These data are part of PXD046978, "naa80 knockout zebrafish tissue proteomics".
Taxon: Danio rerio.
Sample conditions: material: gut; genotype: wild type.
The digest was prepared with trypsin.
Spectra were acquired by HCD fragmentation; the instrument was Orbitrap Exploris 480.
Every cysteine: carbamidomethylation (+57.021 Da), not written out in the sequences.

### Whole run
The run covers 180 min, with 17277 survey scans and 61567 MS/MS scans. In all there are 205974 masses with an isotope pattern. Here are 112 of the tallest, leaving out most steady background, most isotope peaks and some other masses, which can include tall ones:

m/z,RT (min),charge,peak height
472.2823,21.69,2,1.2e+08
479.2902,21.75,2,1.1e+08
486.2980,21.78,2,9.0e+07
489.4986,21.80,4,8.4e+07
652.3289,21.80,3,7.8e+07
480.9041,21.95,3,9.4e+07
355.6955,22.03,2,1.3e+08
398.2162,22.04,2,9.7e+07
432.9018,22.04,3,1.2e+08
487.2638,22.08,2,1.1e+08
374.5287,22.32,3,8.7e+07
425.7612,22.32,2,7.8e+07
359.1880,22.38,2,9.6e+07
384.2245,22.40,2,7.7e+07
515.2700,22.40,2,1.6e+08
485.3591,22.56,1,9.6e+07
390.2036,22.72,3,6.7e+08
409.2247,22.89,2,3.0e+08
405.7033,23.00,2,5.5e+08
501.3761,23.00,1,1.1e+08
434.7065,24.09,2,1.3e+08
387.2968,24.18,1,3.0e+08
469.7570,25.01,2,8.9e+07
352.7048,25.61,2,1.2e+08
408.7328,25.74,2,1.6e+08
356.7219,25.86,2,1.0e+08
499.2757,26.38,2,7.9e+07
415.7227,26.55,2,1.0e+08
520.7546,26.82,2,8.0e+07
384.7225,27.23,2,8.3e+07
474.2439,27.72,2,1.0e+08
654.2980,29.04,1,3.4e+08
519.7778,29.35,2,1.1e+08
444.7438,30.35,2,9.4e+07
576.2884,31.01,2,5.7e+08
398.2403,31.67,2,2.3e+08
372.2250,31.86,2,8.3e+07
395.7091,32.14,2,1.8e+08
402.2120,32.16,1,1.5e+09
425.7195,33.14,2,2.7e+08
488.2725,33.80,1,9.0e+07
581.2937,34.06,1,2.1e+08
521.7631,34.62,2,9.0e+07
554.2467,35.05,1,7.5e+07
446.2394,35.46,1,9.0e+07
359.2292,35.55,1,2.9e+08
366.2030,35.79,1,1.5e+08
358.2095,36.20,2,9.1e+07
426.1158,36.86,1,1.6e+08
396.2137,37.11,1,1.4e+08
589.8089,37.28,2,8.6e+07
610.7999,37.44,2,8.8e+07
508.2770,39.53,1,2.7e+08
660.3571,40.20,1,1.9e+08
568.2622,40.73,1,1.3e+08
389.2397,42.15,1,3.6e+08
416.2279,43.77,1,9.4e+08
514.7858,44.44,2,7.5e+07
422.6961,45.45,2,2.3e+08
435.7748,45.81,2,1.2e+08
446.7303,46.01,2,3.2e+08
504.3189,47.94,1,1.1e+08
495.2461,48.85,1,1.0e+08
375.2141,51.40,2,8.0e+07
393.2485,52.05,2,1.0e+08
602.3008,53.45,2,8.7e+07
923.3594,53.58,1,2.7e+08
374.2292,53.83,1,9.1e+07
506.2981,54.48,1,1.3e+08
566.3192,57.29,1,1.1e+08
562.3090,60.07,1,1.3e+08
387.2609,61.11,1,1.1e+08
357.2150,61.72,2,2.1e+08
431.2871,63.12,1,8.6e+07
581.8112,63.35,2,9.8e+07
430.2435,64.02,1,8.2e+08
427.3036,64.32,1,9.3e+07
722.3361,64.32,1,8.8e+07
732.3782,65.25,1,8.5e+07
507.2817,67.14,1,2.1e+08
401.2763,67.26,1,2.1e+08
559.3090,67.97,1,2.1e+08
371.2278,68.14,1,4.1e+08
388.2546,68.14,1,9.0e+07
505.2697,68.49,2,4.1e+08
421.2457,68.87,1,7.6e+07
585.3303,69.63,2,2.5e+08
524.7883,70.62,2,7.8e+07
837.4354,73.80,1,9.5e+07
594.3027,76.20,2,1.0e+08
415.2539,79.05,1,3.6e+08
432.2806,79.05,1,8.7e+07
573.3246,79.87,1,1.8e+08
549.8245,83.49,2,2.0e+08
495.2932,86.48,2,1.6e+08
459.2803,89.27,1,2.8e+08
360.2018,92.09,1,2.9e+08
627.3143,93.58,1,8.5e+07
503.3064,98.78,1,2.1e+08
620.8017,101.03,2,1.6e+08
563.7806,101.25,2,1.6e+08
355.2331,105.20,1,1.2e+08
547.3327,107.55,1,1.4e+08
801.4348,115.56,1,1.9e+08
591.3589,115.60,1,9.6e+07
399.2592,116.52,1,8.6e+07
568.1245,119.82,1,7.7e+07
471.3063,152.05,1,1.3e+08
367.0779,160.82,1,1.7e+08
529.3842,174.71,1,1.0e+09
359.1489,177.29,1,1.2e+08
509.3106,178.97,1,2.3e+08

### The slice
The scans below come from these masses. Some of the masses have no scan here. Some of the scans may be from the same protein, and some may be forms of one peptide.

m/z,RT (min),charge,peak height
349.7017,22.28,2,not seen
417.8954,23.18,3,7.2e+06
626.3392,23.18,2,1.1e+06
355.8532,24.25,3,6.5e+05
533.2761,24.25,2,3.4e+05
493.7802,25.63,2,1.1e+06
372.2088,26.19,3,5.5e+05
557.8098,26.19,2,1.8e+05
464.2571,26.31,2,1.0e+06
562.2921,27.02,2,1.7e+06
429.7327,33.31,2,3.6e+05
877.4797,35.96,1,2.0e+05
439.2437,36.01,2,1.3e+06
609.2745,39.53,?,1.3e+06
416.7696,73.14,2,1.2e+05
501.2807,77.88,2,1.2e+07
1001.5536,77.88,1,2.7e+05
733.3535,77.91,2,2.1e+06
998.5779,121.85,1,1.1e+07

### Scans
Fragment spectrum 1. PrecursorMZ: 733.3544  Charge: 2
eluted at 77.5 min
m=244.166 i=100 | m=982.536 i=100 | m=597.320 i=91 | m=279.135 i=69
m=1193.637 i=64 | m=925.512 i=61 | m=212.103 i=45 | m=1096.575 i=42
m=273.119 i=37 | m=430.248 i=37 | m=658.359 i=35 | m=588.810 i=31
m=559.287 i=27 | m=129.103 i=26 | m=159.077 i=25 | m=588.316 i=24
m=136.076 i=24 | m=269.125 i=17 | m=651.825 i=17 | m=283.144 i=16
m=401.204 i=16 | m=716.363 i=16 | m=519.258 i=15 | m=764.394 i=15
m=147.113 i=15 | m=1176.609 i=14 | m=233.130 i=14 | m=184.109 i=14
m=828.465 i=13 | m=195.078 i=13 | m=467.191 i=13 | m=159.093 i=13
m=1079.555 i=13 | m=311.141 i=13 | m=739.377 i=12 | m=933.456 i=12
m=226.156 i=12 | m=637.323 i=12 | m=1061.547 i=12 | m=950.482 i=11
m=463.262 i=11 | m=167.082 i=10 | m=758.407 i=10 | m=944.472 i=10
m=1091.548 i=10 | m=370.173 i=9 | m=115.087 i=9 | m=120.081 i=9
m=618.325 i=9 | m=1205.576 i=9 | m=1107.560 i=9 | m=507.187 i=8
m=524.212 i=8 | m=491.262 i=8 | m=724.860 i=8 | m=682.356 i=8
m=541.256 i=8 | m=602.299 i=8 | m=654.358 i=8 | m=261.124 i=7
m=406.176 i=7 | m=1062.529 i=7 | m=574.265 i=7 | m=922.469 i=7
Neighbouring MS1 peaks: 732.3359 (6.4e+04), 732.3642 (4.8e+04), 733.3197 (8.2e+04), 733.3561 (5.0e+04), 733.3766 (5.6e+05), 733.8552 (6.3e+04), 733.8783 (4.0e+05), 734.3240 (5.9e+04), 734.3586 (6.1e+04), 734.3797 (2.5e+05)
Candidates: {"YPNFGEAASKPDGL": 0.80}
Source protein: Carbonic anhydrase (cahz, Q92051), if the peptide is right
Annotation: 120.08 = imm. F | 136.08 = imm. Y | 233.13 = a2 | 261.12 = b2 | 401.20 = y4 | 651.83 = y13²⁺ | 758.41 = y8 | 944.47 = y10 | 1091.55 = y11 | 1205.58 = y12

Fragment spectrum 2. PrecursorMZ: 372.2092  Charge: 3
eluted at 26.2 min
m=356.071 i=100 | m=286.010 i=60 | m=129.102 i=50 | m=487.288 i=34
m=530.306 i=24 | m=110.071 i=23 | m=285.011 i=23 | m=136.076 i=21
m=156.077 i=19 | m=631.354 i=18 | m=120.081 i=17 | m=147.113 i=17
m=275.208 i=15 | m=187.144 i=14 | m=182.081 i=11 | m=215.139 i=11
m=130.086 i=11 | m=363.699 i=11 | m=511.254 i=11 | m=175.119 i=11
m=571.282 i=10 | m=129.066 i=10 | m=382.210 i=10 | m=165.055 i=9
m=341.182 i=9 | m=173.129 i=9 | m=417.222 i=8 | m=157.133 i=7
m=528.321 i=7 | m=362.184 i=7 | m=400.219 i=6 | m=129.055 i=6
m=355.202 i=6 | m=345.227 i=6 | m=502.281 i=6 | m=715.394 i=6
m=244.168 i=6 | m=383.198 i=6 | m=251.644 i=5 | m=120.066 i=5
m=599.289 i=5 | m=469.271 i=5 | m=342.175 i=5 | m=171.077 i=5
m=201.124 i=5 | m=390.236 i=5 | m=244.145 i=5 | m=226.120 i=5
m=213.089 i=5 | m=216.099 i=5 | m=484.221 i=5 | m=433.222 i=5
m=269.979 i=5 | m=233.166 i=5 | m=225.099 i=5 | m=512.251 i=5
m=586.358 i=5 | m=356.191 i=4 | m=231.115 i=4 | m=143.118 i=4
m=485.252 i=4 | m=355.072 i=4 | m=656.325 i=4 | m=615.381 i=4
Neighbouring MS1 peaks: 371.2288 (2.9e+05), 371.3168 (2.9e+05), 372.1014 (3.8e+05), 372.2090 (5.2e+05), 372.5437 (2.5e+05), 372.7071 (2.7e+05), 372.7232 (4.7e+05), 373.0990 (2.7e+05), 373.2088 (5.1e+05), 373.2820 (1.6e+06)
Candidates: {"QSAIEVPDKK": 0.99}
Source protein: Death-associated protein 1 homolog (dap, Q9I9N1)
Annotation: 129.10 = y1-H2O | 130.09 = y1-NH3 | 147.11 = y1 | 216.10 = b2 | 244.15 = y4²⁺ | 275.21 = y2 | 382.21 = b4-H2O | 383.20 = b4-NH3 | 390.24 = y3 | 400.22 = b4 | 469.27 = y4-H2O | 487.29 = y4 | 511.25 = b5-H2O | 586.36 = y5 | 715.39 = y6

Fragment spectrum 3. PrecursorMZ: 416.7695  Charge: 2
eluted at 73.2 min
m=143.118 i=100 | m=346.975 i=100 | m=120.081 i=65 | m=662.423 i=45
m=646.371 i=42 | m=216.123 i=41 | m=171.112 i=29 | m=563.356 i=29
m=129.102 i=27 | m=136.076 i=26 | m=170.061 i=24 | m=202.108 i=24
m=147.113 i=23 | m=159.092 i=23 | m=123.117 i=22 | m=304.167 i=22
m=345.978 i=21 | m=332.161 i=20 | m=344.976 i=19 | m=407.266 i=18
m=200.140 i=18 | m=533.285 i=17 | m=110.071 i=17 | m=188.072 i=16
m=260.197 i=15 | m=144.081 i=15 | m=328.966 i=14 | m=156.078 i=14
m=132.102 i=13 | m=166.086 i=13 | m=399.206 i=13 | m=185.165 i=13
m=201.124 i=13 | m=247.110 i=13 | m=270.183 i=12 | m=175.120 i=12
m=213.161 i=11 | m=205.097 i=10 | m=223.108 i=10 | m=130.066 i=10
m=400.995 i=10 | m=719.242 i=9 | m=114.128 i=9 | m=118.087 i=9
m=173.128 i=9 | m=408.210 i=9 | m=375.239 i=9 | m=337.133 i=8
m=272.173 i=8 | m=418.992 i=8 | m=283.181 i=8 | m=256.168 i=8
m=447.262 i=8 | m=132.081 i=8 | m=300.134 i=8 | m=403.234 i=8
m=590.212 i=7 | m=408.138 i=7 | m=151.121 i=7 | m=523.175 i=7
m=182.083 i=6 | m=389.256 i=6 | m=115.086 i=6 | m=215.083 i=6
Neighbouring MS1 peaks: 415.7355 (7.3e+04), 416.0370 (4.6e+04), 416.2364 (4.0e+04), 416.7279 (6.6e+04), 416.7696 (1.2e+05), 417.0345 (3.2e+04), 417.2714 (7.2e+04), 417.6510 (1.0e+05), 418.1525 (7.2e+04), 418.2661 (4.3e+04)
Candidates: {"AVVGVFLK": 0.95}
Source protein: Carbonic anhydrase (cahz, Q92051)
Annotation: 120.08 = imm. F | 129.10 = y1-H2O | 143.12 = a2 | 147.11 = y1 | 171.11 = b2 | 256.17 = int. VVG | 260.20 = y2 | 270.18 = b3 | 304.17 = int. GVF | 389.26 = y3-H2O | 403.23 = int. VGVF | 407.27 = y3 | 563.36 = y5 | 662.42 = y6

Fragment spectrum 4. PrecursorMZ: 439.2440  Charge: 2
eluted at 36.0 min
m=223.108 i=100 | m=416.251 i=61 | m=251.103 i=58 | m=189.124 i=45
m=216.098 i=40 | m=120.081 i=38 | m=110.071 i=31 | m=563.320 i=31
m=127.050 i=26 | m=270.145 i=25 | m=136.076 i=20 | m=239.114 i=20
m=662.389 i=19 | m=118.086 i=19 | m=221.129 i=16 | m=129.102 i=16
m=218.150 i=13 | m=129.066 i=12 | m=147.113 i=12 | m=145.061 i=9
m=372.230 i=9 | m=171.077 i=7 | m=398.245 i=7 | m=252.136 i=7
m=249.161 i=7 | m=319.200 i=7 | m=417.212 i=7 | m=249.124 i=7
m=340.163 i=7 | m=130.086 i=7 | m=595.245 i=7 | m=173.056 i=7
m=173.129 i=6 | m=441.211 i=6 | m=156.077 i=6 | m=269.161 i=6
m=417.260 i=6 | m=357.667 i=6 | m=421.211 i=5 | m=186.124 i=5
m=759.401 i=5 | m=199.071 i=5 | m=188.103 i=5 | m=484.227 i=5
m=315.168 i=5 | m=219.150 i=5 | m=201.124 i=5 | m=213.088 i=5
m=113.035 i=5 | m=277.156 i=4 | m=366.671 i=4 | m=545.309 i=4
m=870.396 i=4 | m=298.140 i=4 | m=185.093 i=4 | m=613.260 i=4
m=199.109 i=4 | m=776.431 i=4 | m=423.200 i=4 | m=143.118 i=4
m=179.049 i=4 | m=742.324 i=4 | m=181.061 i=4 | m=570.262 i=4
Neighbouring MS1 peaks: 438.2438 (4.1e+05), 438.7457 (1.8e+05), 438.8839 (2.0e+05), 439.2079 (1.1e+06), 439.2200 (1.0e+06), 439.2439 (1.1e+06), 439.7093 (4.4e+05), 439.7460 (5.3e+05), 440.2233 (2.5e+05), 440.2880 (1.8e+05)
Candidates: {"TNVFPTAK": 0.99}
Source protein: Alpha-L-fucosidase (fuca2, Q68EI7)
Annotation: 120.08 = imm. F | 129.10 = y1-H2O | 130.09 = y1-NH3 | 147.11 = y1 | 188.10 = a2 | 199.07 = b2-NH3 | 201.12 = y2-NH3 | 216.10 = b2 | 218.15 = y2 | 252.14 = int. PTA-H2O | 270.15 = int. PTA | 298.14 = b3-NH3 | 315.17 = b3 | 319.20 = y3 | 398.25 = y4-H2O | 416.25 = y4 | 417.21 = int. FPTA | 545.31 = y5-H2O | 563.32 = y5 | 662.39 = y6 | 759.40 = y7-NH3 | 776.43 = y7

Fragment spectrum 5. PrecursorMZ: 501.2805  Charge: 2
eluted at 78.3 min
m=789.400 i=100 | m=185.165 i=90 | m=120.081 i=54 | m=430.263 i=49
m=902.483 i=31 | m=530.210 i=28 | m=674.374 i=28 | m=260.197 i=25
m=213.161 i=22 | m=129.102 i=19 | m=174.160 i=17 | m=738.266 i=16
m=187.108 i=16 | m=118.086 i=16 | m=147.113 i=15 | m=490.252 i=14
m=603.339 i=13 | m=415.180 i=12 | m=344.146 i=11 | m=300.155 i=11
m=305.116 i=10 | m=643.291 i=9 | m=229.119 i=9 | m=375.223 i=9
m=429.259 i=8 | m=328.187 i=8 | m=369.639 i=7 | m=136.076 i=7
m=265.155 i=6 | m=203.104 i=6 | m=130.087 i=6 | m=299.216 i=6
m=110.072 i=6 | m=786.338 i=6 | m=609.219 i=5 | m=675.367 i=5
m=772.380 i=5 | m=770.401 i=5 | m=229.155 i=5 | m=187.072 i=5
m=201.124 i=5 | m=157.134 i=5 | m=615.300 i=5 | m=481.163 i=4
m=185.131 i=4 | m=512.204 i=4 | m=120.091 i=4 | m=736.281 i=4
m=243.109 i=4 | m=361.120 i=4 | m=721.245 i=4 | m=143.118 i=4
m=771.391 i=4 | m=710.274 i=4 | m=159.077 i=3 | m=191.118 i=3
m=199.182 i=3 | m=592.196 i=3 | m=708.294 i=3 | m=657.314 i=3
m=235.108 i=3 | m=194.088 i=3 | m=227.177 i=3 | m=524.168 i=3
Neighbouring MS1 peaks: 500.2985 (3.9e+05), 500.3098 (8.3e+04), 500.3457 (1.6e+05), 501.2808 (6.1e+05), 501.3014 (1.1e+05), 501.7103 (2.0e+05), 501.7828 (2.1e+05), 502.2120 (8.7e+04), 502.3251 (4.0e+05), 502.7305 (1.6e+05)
Candidates: {"VLDALDDIK": 0.99}
Source protein: Carbonic anhydrase (cahz, Q92051)
Annotation: 129.10 = y1-H2O | 130.09 = y1-NH3 | 147.11 = y1 | 159.08 = int. DA-CO | 185.17 = a2 | 187.07 = int. DA | 201.12 = int. LD-CO | 213.16 = b2 | 229.12 = int. LD | 260.20 = y2 | 300.16 = int. LDA | 328.19 = b3 | 344.15 = int. LDD | 375.22 = y3 | 415.18 = int. DALD | 490.25 = y4 | 603.34 = y5 | 674.37 = y6 | 771.39 = y7-H2O | 772.38 = y7-NH3 | 789.40 = y7 | 902.48 = y8

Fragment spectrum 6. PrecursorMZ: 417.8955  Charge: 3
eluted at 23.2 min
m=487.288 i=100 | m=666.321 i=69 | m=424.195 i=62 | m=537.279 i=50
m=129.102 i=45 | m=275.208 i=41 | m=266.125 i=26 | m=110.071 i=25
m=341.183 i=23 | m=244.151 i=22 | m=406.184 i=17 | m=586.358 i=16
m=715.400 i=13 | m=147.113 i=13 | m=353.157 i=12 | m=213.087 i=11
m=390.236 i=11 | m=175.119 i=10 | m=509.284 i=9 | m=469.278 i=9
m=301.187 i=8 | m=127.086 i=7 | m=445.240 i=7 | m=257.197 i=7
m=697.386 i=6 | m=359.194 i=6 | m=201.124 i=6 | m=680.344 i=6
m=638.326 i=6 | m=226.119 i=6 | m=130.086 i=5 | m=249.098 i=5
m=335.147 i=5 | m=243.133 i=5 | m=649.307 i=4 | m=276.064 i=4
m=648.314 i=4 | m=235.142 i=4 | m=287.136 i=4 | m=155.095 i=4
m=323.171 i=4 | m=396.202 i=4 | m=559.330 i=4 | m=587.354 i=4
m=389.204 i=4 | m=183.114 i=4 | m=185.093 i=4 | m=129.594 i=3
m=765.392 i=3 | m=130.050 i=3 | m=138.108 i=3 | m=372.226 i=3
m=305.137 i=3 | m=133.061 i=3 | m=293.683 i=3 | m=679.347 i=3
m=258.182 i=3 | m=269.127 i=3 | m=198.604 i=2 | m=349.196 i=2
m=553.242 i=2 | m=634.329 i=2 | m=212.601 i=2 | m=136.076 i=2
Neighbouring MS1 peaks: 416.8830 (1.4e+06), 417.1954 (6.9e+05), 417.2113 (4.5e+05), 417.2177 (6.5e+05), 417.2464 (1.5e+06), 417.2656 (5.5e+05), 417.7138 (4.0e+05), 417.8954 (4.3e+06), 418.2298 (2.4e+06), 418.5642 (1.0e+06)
Compared with scan 2, this peptide measures about 137.06 Da heavier. Recurring here: that scan's y1, y2, y3, y4, y4²⁺, y5 and y6. Moved by the same mass: that scan's b2 to 353.16 (b3 here), b4 to 537.28 (b5 here).
Candidates: {"HQSAIEVPDKK": 0.99}
Source protein: Death-associated protein 1 homolog (dap, Q9I9N1)
Annotation: 110.07 = imm. H | 129.10 = y1-H2O | 129.59 = y2-NH3²⁺ | 130.09 = y1-NH3 | 138.11 = y2²⁺ | 147.11 = y1 | 185.09 = int. PD-CO | 212.60 = b4²⁺ | 213.09 = int. PD | 235.14 = y4-H2O²⁺ | 243.13 = int. IE | 244.15 = y4²⁺ | 249.10 = b2-NH3 | 257.20 = y2-H2O | 258.18 = y2-NH3 | 266.13 = b2 | 269.13 = int. QSA-H2O | 275.21 = y2 | 287.14 = int. QSA | 293.68 = y5²⁺ | 335.15 = b3-H2O | 341.18 = int. PDK | 349.20 = y6-H2O²⁺ | 353.16 = b3 | 372.23 = y3-H2O | 390.24 = y3 | 396.20 = a4 | 406.18 = b4-H2O | 424.20 = b4 | 469.28 = y4-H2O | 487.29 = y4 | 509.28 = a5 | 537.28 = b5 | 586.36 = y5 | 638.33 = a6 | 648.31 = b6-H2O | 666.32 = b6 | 697.39 = y6-H2O | 715.40 = y6 | 765.39 = b7

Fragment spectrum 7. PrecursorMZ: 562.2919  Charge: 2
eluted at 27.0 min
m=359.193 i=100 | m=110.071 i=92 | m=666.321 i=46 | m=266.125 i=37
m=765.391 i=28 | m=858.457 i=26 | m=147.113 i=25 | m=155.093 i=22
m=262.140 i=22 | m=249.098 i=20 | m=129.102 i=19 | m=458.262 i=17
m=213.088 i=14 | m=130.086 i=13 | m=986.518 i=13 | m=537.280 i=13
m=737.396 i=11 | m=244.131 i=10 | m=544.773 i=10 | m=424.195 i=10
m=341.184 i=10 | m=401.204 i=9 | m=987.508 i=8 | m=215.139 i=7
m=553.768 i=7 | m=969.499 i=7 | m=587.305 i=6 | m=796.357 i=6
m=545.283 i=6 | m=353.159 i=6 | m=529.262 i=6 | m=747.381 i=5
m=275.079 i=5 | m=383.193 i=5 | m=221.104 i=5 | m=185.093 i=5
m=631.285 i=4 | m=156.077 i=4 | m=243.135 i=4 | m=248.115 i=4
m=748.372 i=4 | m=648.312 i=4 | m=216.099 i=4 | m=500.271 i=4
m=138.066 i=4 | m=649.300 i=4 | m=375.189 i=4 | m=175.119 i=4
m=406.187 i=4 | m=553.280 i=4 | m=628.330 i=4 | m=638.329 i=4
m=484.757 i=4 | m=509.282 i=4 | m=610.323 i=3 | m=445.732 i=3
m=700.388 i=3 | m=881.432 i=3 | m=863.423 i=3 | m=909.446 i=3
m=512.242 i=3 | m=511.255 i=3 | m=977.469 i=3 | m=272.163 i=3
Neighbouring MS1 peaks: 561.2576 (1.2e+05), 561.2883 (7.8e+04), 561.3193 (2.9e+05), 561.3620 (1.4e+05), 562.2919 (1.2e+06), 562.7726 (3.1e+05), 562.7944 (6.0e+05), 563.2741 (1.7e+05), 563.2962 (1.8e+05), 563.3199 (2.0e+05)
Compared with scan 6, the neutral mass is about 128.10 Da lighter. Recurring here: scan 6's b2, b3, b4, b5, b6, b7 and y1. Shifted by that mass: scan 6's y3 to 262.14 (y2 here), y4 to 359.19 (y3 here), y5 to 458.26 (y4 here), y6 to 587.31 (y5 here).
Candidates: {"HQSAIEVPDK": 0.99}
Source protein: Death-associated protein 1 homolog (dap, Q9I9N1)
Annotation: 110.07 = imm. H | 129.10 = y1-H2O | 130.09 = y1-NH3 | 147.11 = y1 | 185.09 = int. PD-CO | 213.09 = int. PD | 215.14 = int. IE-CO | 216.10 = int. QS | 243.14 = int. IE | 244.13 = y2-H2O | 248.12 = b2-H2O | 249.10 = b2-NH3 | 262.14 = y2 | 266.13 = b2 | 272.16 = int. SAI | 341.18 = y3-H2O | 353.16 = b3 | 359.19 = y3 | 401.20 = int. SAIE | 406.19 = b4-H2O | 424.20 = b4 | 458.26 = y4 | 484.76 = y9-H2O²⁺ | 509.28 = a5 | 537.28 = b5 | 587.31 = y5 | 638.33 = a6 | 648.31 = b6-H2O | 649.30 = b6-NH3 | 666.32 = b6 | 700.39 = y6 | 737.40 = a7 | 747.38 = b7-H2O | 765.39 = b7 | 858.46 = y8 | 969.50 = y9-NH3 | 977.47 = b9 | 986.52 = y9

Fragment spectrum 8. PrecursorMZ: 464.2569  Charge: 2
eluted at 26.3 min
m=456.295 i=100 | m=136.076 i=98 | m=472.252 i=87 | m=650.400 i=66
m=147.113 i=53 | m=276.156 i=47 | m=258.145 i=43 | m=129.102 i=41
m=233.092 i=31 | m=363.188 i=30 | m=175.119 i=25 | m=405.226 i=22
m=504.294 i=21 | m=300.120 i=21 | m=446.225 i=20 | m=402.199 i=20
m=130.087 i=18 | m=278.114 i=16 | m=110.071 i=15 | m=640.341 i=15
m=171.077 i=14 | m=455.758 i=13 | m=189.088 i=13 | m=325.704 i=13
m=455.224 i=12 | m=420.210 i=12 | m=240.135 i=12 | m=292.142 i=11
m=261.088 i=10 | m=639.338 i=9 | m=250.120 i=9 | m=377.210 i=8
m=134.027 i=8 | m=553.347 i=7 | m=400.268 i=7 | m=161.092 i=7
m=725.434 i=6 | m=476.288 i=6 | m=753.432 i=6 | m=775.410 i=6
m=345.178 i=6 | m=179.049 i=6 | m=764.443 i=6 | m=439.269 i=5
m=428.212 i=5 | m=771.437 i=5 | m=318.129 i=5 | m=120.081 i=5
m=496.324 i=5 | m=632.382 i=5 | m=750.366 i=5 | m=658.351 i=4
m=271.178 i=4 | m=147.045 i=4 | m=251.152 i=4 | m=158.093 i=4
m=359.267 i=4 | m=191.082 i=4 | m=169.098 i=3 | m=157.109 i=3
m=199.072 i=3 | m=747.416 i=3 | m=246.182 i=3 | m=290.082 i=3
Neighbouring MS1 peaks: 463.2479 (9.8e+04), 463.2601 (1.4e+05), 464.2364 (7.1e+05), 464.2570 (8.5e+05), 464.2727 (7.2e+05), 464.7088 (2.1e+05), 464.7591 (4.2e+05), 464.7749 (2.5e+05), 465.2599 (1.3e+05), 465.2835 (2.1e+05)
Candidates: {"YNPGHLVK": 0.99}
Source protein: Alpha-L-fucosidase (fuca2, Q68EI7)
Annotation: 110.07 = imm. H | 129.10 = y1-H2O | 130.09 = y1-NH3 | 136.08 = imm. Y | 147.11 = y1 | 246.18 = y2 | 250.12 = a2 | 261.09 = b2-NH3 | 278.11 = b2 | 292.14 = int. PGH | 325.70 = y6²⁺ | 359.27 = y3 | 405.23 = int. PGHL | 496.32 = y4 | 504.29 = int. PGHLV | 553.35 = y5 | 650.40 = y6 | 747.42 = y7-NH3 | 764.44 = y7
Probably co-isolated: RLSDPAIR/2 at m/z 464.27, with 175.12 = y1 | 456.30 = y4 | 472.25 = b4 | 640.34 = b6 | 658.35 = y6 | 771.44 = y7

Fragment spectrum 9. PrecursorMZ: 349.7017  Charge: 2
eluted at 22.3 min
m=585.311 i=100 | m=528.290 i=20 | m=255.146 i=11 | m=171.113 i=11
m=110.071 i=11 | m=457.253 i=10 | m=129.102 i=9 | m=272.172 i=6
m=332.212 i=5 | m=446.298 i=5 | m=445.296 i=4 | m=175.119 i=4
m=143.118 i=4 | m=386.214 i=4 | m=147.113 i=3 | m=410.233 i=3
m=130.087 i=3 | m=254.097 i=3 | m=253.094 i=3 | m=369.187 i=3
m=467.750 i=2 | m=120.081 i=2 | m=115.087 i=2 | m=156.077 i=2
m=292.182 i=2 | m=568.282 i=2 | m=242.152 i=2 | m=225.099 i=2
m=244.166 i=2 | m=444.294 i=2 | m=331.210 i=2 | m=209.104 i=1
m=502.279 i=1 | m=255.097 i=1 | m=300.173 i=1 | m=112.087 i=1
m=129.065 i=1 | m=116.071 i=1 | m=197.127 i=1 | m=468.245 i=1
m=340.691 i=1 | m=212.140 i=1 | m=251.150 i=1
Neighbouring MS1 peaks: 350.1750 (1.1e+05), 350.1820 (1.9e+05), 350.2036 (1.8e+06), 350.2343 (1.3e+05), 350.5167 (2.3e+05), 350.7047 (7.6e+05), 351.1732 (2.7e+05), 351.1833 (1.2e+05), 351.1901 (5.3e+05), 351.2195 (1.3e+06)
Candidates: {"IGAANPR": 0.99}
Source protein: Carbonic anhydrase (cahz, Q92051)
Annotation: 112.09 = imm. R-NH3 | 129.07 = int. GA | 143.12 = a2 | 171.11 = b2 | 175.12 = y1 | 242.15 = b3 | 255.15 = y2-NH3 | 272.17 = y2 | 369.19 = y3-NH3 | 386.21 = y3 | 457.25 = y4 | 528.29 = y5 | 568.28 = y6-NH3 | 585.31 = y6

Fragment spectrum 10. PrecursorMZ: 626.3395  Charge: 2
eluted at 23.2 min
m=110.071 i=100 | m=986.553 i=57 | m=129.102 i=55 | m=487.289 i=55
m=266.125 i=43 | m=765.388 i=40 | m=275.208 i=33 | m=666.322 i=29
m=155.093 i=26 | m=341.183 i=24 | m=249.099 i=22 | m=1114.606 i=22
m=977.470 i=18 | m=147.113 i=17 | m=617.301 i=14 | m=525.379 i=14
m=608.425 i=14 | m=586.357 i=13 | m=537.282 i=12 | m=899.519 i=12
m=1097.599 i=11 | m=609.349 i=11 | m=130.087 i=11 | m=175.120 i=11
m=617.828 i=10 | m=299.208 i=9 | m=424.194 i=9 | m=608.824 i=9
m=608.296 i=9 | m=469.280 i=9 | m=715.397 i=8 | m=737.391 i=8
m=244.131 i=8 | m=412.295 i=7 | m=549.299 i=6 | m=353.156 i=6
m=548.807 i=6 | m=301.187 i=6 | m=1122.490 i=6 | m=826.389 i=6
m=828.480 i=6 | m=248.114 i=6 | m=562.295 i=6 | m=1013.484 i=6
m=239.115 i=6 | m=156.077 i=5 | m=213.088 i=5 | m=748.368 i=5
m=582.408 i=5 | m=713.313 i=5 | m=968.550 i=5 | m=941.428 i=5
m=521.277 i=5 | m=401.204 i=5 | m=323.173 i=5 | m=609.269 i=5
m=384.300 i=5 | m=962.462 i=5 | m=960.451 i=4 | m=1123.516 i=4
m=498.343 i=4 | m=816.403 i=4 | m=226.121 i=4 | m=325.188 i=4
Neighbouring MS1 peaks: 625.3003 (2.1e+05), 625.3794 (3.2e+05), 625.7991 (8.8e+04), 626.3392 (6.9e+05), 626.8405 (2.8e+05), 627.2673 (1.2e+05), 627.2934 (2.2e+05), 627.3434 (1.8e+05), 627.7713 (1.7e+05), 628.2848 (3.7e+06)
Same neutral mass as scan 6, in a different charge state and at about the same time. Recurring here: that scan's b5, b6, b7, y1, y2, y4, y5 and y6.
Candidates: {"HQSAIEVPDKK": 0.99}
Source protein: Death-associated protein 1 homolog (dap, Q9I9N1)
Annotation: 110.07 = imm. H | 129.10 = y1-H2O | 130.09 = y1-NH3 | 147.11 = y1 | 213.09 = int. PD | 244.13 = int. DK | 248.11 = b2-H2O | 249.10 = b2-NH3 | 266.13 = b2 | 275.21 = y2 | 341.18 = int. PDK | 353.16 = b3 | 401.20 = int. SAIE | 424.19 = b4 | 469.28 = y4-H2O | 487.29 = y4 | 537.28 = b5 | 548.81 = y10-H2O²⁺ | 549.30 = y10-NH3²⁺ | 586.36 = y5 | 617.83 = precursor-NH3²⁺ | 666.32 = b6 | 715.40 = y6 | 737.39 = a7 | 748.37 = b7-NH3 | 765.39 = b7 | 828.48 = y7 | 899.52 = y8 | 960.45 = b9-NH3 | 968.55 = y9-H2O | 977.47 = b9 | 986.55 = y9 | 1114.61 = y10

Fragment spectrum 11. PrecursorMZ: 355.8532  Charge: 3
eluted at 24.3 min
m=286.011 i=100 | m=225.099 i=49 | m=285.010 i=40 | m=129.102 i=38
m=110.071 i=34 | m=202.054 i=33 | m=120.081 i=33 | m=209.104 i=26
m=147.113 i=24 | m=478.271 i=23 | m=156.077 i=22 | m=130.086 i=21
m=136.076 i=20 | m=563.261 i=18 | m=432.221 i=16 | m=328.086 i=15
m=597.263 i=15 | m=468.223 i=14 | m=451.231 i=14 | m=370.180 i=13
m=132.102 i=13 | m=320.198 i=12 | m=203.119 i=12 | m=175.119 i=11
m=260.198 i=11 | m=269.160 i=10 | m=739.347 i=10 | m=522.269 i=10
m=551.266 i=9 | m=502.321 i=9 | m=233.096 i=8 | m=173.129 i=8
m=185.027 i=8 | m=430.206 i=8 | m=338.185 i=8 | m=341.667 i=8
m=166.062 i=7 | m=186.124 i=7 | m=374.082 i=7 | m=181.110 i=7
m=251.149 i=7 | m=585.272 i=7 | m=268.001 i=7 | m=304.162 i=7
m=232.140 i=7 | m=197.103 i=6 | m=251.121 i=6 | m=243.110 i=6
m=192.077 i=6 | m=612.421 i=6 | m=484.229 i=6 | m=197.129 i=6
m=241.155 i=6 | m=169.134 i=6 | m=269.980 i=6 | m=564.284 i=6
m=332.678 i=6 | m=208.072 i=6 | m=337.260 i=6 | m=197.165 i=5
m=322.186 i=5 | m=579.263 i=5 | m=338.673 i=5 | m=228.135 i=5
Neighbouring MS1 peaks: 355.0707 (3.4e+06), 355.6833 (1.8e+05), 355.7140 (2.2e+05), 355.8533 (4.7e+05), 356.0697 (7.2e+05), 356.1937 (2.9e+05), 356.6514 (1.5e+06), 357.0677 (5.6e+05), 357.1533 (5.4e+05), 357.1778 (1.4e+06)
Candidates: {"LNVGPTHDGR": 0.90}
Source protein: Alpha-L-fucosidase (fuca2, Q68EI7)
Annotation: 110.07 = imm. H | 175.12 = y1 | 228.14 = b2 | 232.14 = y2 | 341.67 = y6²⁺ | 370.18 = y7²⁺ | 468.22 = y9-NH3²⁺ | 484.23 = y4 | 585.27 = y5 | 739.35 = y7

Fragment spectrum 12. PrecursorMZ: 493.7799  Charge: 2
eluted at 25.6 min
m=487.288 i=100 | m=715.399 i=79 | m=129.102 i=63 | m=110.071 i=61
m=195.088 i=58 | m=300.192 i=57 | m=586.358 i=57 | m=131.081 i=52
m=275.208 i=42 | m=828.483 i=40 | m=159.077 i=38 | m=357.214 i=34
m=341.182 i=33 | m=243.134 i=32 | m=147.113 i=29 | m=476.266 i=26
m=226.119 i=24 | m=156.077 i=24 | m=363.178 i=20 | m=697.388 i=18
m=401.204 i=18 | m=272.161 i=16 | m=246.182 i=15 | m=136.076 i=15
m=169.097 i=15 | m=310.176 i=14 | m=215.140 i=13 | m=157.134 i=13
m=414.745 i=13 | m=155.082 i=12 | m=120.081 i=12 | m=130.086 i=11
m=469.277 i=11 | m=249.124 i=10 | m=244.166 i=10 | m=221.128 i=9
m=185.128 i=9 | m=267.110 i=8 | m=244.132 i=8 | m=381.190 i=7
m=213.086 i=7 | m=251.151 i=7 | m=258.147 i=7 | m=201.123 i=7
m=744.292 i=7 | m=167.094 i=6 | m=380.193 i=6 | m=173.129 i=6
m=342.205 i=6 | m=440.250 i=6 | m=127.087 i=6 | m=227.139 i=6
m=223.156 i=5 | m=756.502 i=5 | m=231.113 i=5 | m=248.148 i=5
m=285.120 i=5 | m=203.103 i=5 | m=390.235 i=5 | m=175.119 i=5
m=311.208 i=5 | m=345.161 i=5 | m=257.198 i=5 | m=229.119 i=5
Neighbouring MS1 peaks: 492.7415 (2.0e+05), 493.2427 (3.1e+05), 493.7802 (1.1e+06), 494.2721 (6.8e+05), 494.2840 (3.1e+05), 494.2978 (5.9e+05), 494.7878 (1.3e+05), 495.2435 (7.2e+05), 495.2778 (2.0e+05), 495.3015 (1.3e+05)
Compared with scan 2, the neutral mass is about 128.06 Da lighter. Recurring here: that scan's y1, y2, y3, y4, y5 and y6. Moved by the same mass: that scan's b4 to 272.16 (b3 here).
Candidates: {"SAIEVPDKK": 0.99}
Source protein: Death-associated protein 1 homolog (dap, Q9I9N1)
Annotation: 129.10 = y1-H2O | 130.09 = y1-NH3 | 131.08 = a2 | 147.11 = y1 | 157.13 = int. AI-CO | 159.08 = b2 | 185.13 = int. AI | 201.12 = int. EV-CO | 213.09 = int. PD | 215.14 = int. IE-CO | 229.12 = int. EV | 243.13 = int. IE | 244.17 = a3 | 257.20 = y2-H2O | 272.16 = b3 | 275.21 = y2 | 341.18 = int. PDK | 342.21 = int. IEV | 390.24 = y3 | 401.20 = b4 | 414.75 = y7²⁺ | 440.25 = int. VPDK | 469.28 = y4-H2O | 487.29 = y4 | 586.36 = y5 | 697.39 = y6-H2O | 715.40 = y6 | 828.48 = y7

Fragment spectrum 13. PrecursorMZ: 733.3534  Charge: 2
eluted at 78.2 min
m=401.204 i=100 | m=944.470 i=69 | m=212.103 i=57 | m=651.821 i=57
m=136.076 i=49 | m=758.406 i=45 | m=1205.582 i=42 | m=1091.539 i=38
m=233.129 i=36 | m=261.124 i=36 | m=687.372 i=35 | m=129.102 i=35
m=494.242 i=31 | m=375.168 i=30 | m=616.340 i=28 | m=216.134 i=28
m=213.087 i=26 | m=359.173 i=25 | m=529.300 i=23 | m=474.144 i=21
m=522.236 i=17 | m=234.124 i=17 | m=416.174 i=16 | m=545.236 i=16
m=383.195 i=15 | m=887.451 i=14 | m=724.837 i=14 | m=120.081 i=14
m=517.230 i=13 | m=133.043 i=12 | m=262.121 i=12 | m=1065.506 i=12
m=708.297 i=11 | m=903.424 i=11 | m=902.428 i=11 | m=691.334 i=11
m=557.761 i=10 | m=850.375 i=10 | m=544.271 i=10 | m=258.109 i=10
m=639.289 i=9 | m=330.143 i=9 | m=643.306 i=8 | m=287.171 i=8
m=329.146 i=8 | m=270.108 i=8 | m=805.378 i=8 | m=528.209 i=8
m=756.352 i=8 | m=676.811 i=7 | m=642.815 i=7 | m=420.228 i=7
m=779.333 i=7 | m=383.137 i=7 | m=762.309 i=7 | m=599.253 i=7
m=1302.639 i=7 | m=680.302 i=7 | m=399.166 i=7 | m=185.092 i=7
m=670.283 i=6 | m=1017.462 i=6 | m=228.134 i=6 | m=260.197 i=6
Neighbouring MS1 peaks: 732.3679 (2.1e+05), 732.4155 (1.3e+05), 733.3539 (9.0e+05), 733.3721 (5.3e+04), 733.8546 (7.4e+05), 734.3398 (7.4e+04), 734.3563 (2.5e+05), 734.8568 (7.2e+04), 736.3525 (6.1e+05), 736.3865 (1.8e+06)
Candidates: {"YPNFGEAASKPDGL": 0.99}
Source protein: Carbonic anhydrase (cahz, Q92051)
Annotation: 120.08 = imm. F | 136.08 = imm. Y | 185.09 = int. PD-CO | 212.10 = int. PN | 213.09 = int. PD | 216.13 = int. SK | 233.13 = a2 | 234.12 = int. NF-CO | 258.11 = int. GEA | 261.12 = b2 | 262.12 = int. NF | 270.11 = int. PDG | 287.17 = int. ASK | 329.15 = int. GEAA | 359.17 = int. PNF | 375.17 = b3 | 383.20 = y4-H2O | 401.20 = y4 | 494.24 = a4 | 522.24 = b4 | 529.30 = y5 | 545.24 = int. PNFGE | 639.29 = b12²⁺ | 642.82 = y13-H2O²⁺ | 643.31 = y13-NH3²⁺ | 651.82 = y13²⁺ | 680.30 = a6 | 687.37 = y7 | 708.30 = b6 | 724.84 = precursor-NH3²⁺ | 758.41 = y8 | 762.31 = b7-NH3 | 779.33 = b7 | 850.38 = b8 | 887.45 = y9 | 944.47 = y10 | 1065.51 = b10 | 1091.54 = y11 | 1205.58 = y12 | 1302.64 = y13

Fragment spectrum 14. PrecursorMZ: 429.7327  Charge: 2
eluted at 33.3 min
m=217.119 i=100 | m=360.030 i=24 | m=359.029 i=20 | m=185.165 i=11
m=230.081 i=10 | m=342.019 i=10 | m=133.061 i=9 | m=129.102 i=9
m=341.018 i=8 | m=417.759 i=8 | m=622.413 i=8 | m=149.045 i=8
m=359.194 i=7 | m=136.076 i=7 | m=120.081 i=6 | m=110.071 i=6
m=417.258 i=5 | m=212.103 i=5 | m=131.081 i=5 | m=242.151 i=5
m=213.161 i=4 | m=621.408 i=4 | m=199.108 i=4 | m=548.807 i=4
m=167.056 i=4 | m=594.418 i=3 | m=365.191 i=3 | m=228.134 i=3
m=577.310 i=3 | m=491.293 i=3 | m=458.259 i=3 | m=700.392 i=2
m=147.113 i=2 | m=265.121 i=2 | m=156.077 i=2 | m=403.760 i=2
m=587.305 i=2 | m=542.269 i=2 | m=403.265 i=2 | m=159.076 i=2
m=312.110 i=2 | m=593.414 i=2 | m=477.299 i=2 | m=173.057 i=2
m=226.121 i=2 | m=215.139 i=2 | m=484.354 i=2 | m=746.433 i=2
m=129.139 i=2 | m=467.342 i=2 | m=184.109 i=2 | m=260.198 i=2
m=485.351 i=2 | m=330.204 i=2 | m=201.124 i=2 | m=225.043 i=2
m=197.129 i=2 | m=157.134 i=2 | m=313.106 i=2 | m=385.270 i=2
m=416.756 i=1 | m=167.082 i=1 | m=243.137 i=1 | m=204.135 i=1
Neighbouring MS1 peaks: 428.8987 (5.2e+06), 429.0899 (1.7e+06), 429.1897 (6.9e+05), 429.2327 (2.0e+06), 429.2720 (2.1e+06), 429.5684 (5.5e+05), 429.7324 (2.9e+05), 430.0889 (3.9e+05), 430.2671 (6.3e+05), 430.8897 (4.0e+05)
Against scan 12, the neutral mass is about 128.09 Da lighter. Recurring here: that scan's b2 and y1. Shifted by that mass: scan 12's y4 to 359.19 (y3 here), y5 to 458.26 (y4 here), y6 to 587.31 (y5 here), y7 to 700.39 (y6 here).
Candidates: {"SAIEVPDK": 0.80}
Source protein: Death-associated protein 1 homolog (dap, Q9I9N1), if the peptide is right
Annotation: 129.10 = y1-H2O | 131.08 = a2 | 147.11 = y1 | 159.08 = b2 | 359.19 = y3 | 458.26 = y4 | 587.31 = y5 | 700.39 = y6

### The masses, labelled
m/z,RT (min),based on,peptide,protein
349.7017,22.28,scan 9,IGAANPR,cahz
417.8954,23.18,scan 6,HQSAIEVPDKK,dap
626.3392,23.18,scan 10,HQSAIEVPDKK,dap
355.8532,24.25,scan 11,LNVGPTHDGR,fuca2
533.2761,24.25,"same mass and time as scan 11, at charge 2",LNVGPTHDGR,fuca2
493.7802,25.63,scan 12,SAIEVPDKK,dap
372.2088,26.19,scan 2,QSAIEVPDKK,dap
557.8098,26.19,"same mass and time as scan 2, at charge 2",QSAIEVPDKK,dap
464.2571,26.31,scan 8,YNPGHLVK,fuca2
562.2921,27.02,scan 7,HQSAIEVPDK,dap
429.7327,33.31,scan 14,SAIEVPDK (uncertain),"dap, if the peptide is right"
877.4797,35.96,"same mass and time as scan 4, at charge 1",TNVFPTAK,fuca2
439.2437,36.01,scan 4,TNVFPTAK,fuca2
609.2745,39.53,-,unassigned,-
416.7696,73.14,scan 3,AVVGVFLK,cahz
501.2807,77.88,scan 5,VLDALDDIK,cahz
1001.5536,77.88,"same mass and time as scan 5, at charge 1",VLDALDDIK,cahz
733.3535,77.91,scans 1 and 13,YPNFGEAASKPDGL,cahz
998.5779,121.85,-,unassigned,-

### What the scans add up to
- Scans 2, 6, 7, 10 and 12: 4 peptides of Death-associated protein 1 homolog (dap, Q9I9N1). These scans cover residues 30-40 of its 105 residues. Scan 14 may belong here too.
- Scans 3, 5, 9 and 13: 4 peptides of Carbonic anhydrase (cahz, Q92051). These scans cover residues 127-155 and 159-167 of its 260 residues. Scan 1 may belong here too.
- Scans 4, 8 and 11: 3 peptides of Alpha-L-fucosidase (fuca2, Q68EI7). These scans cover residues 188-195, 268-275 and 322-331 of its 453 residues.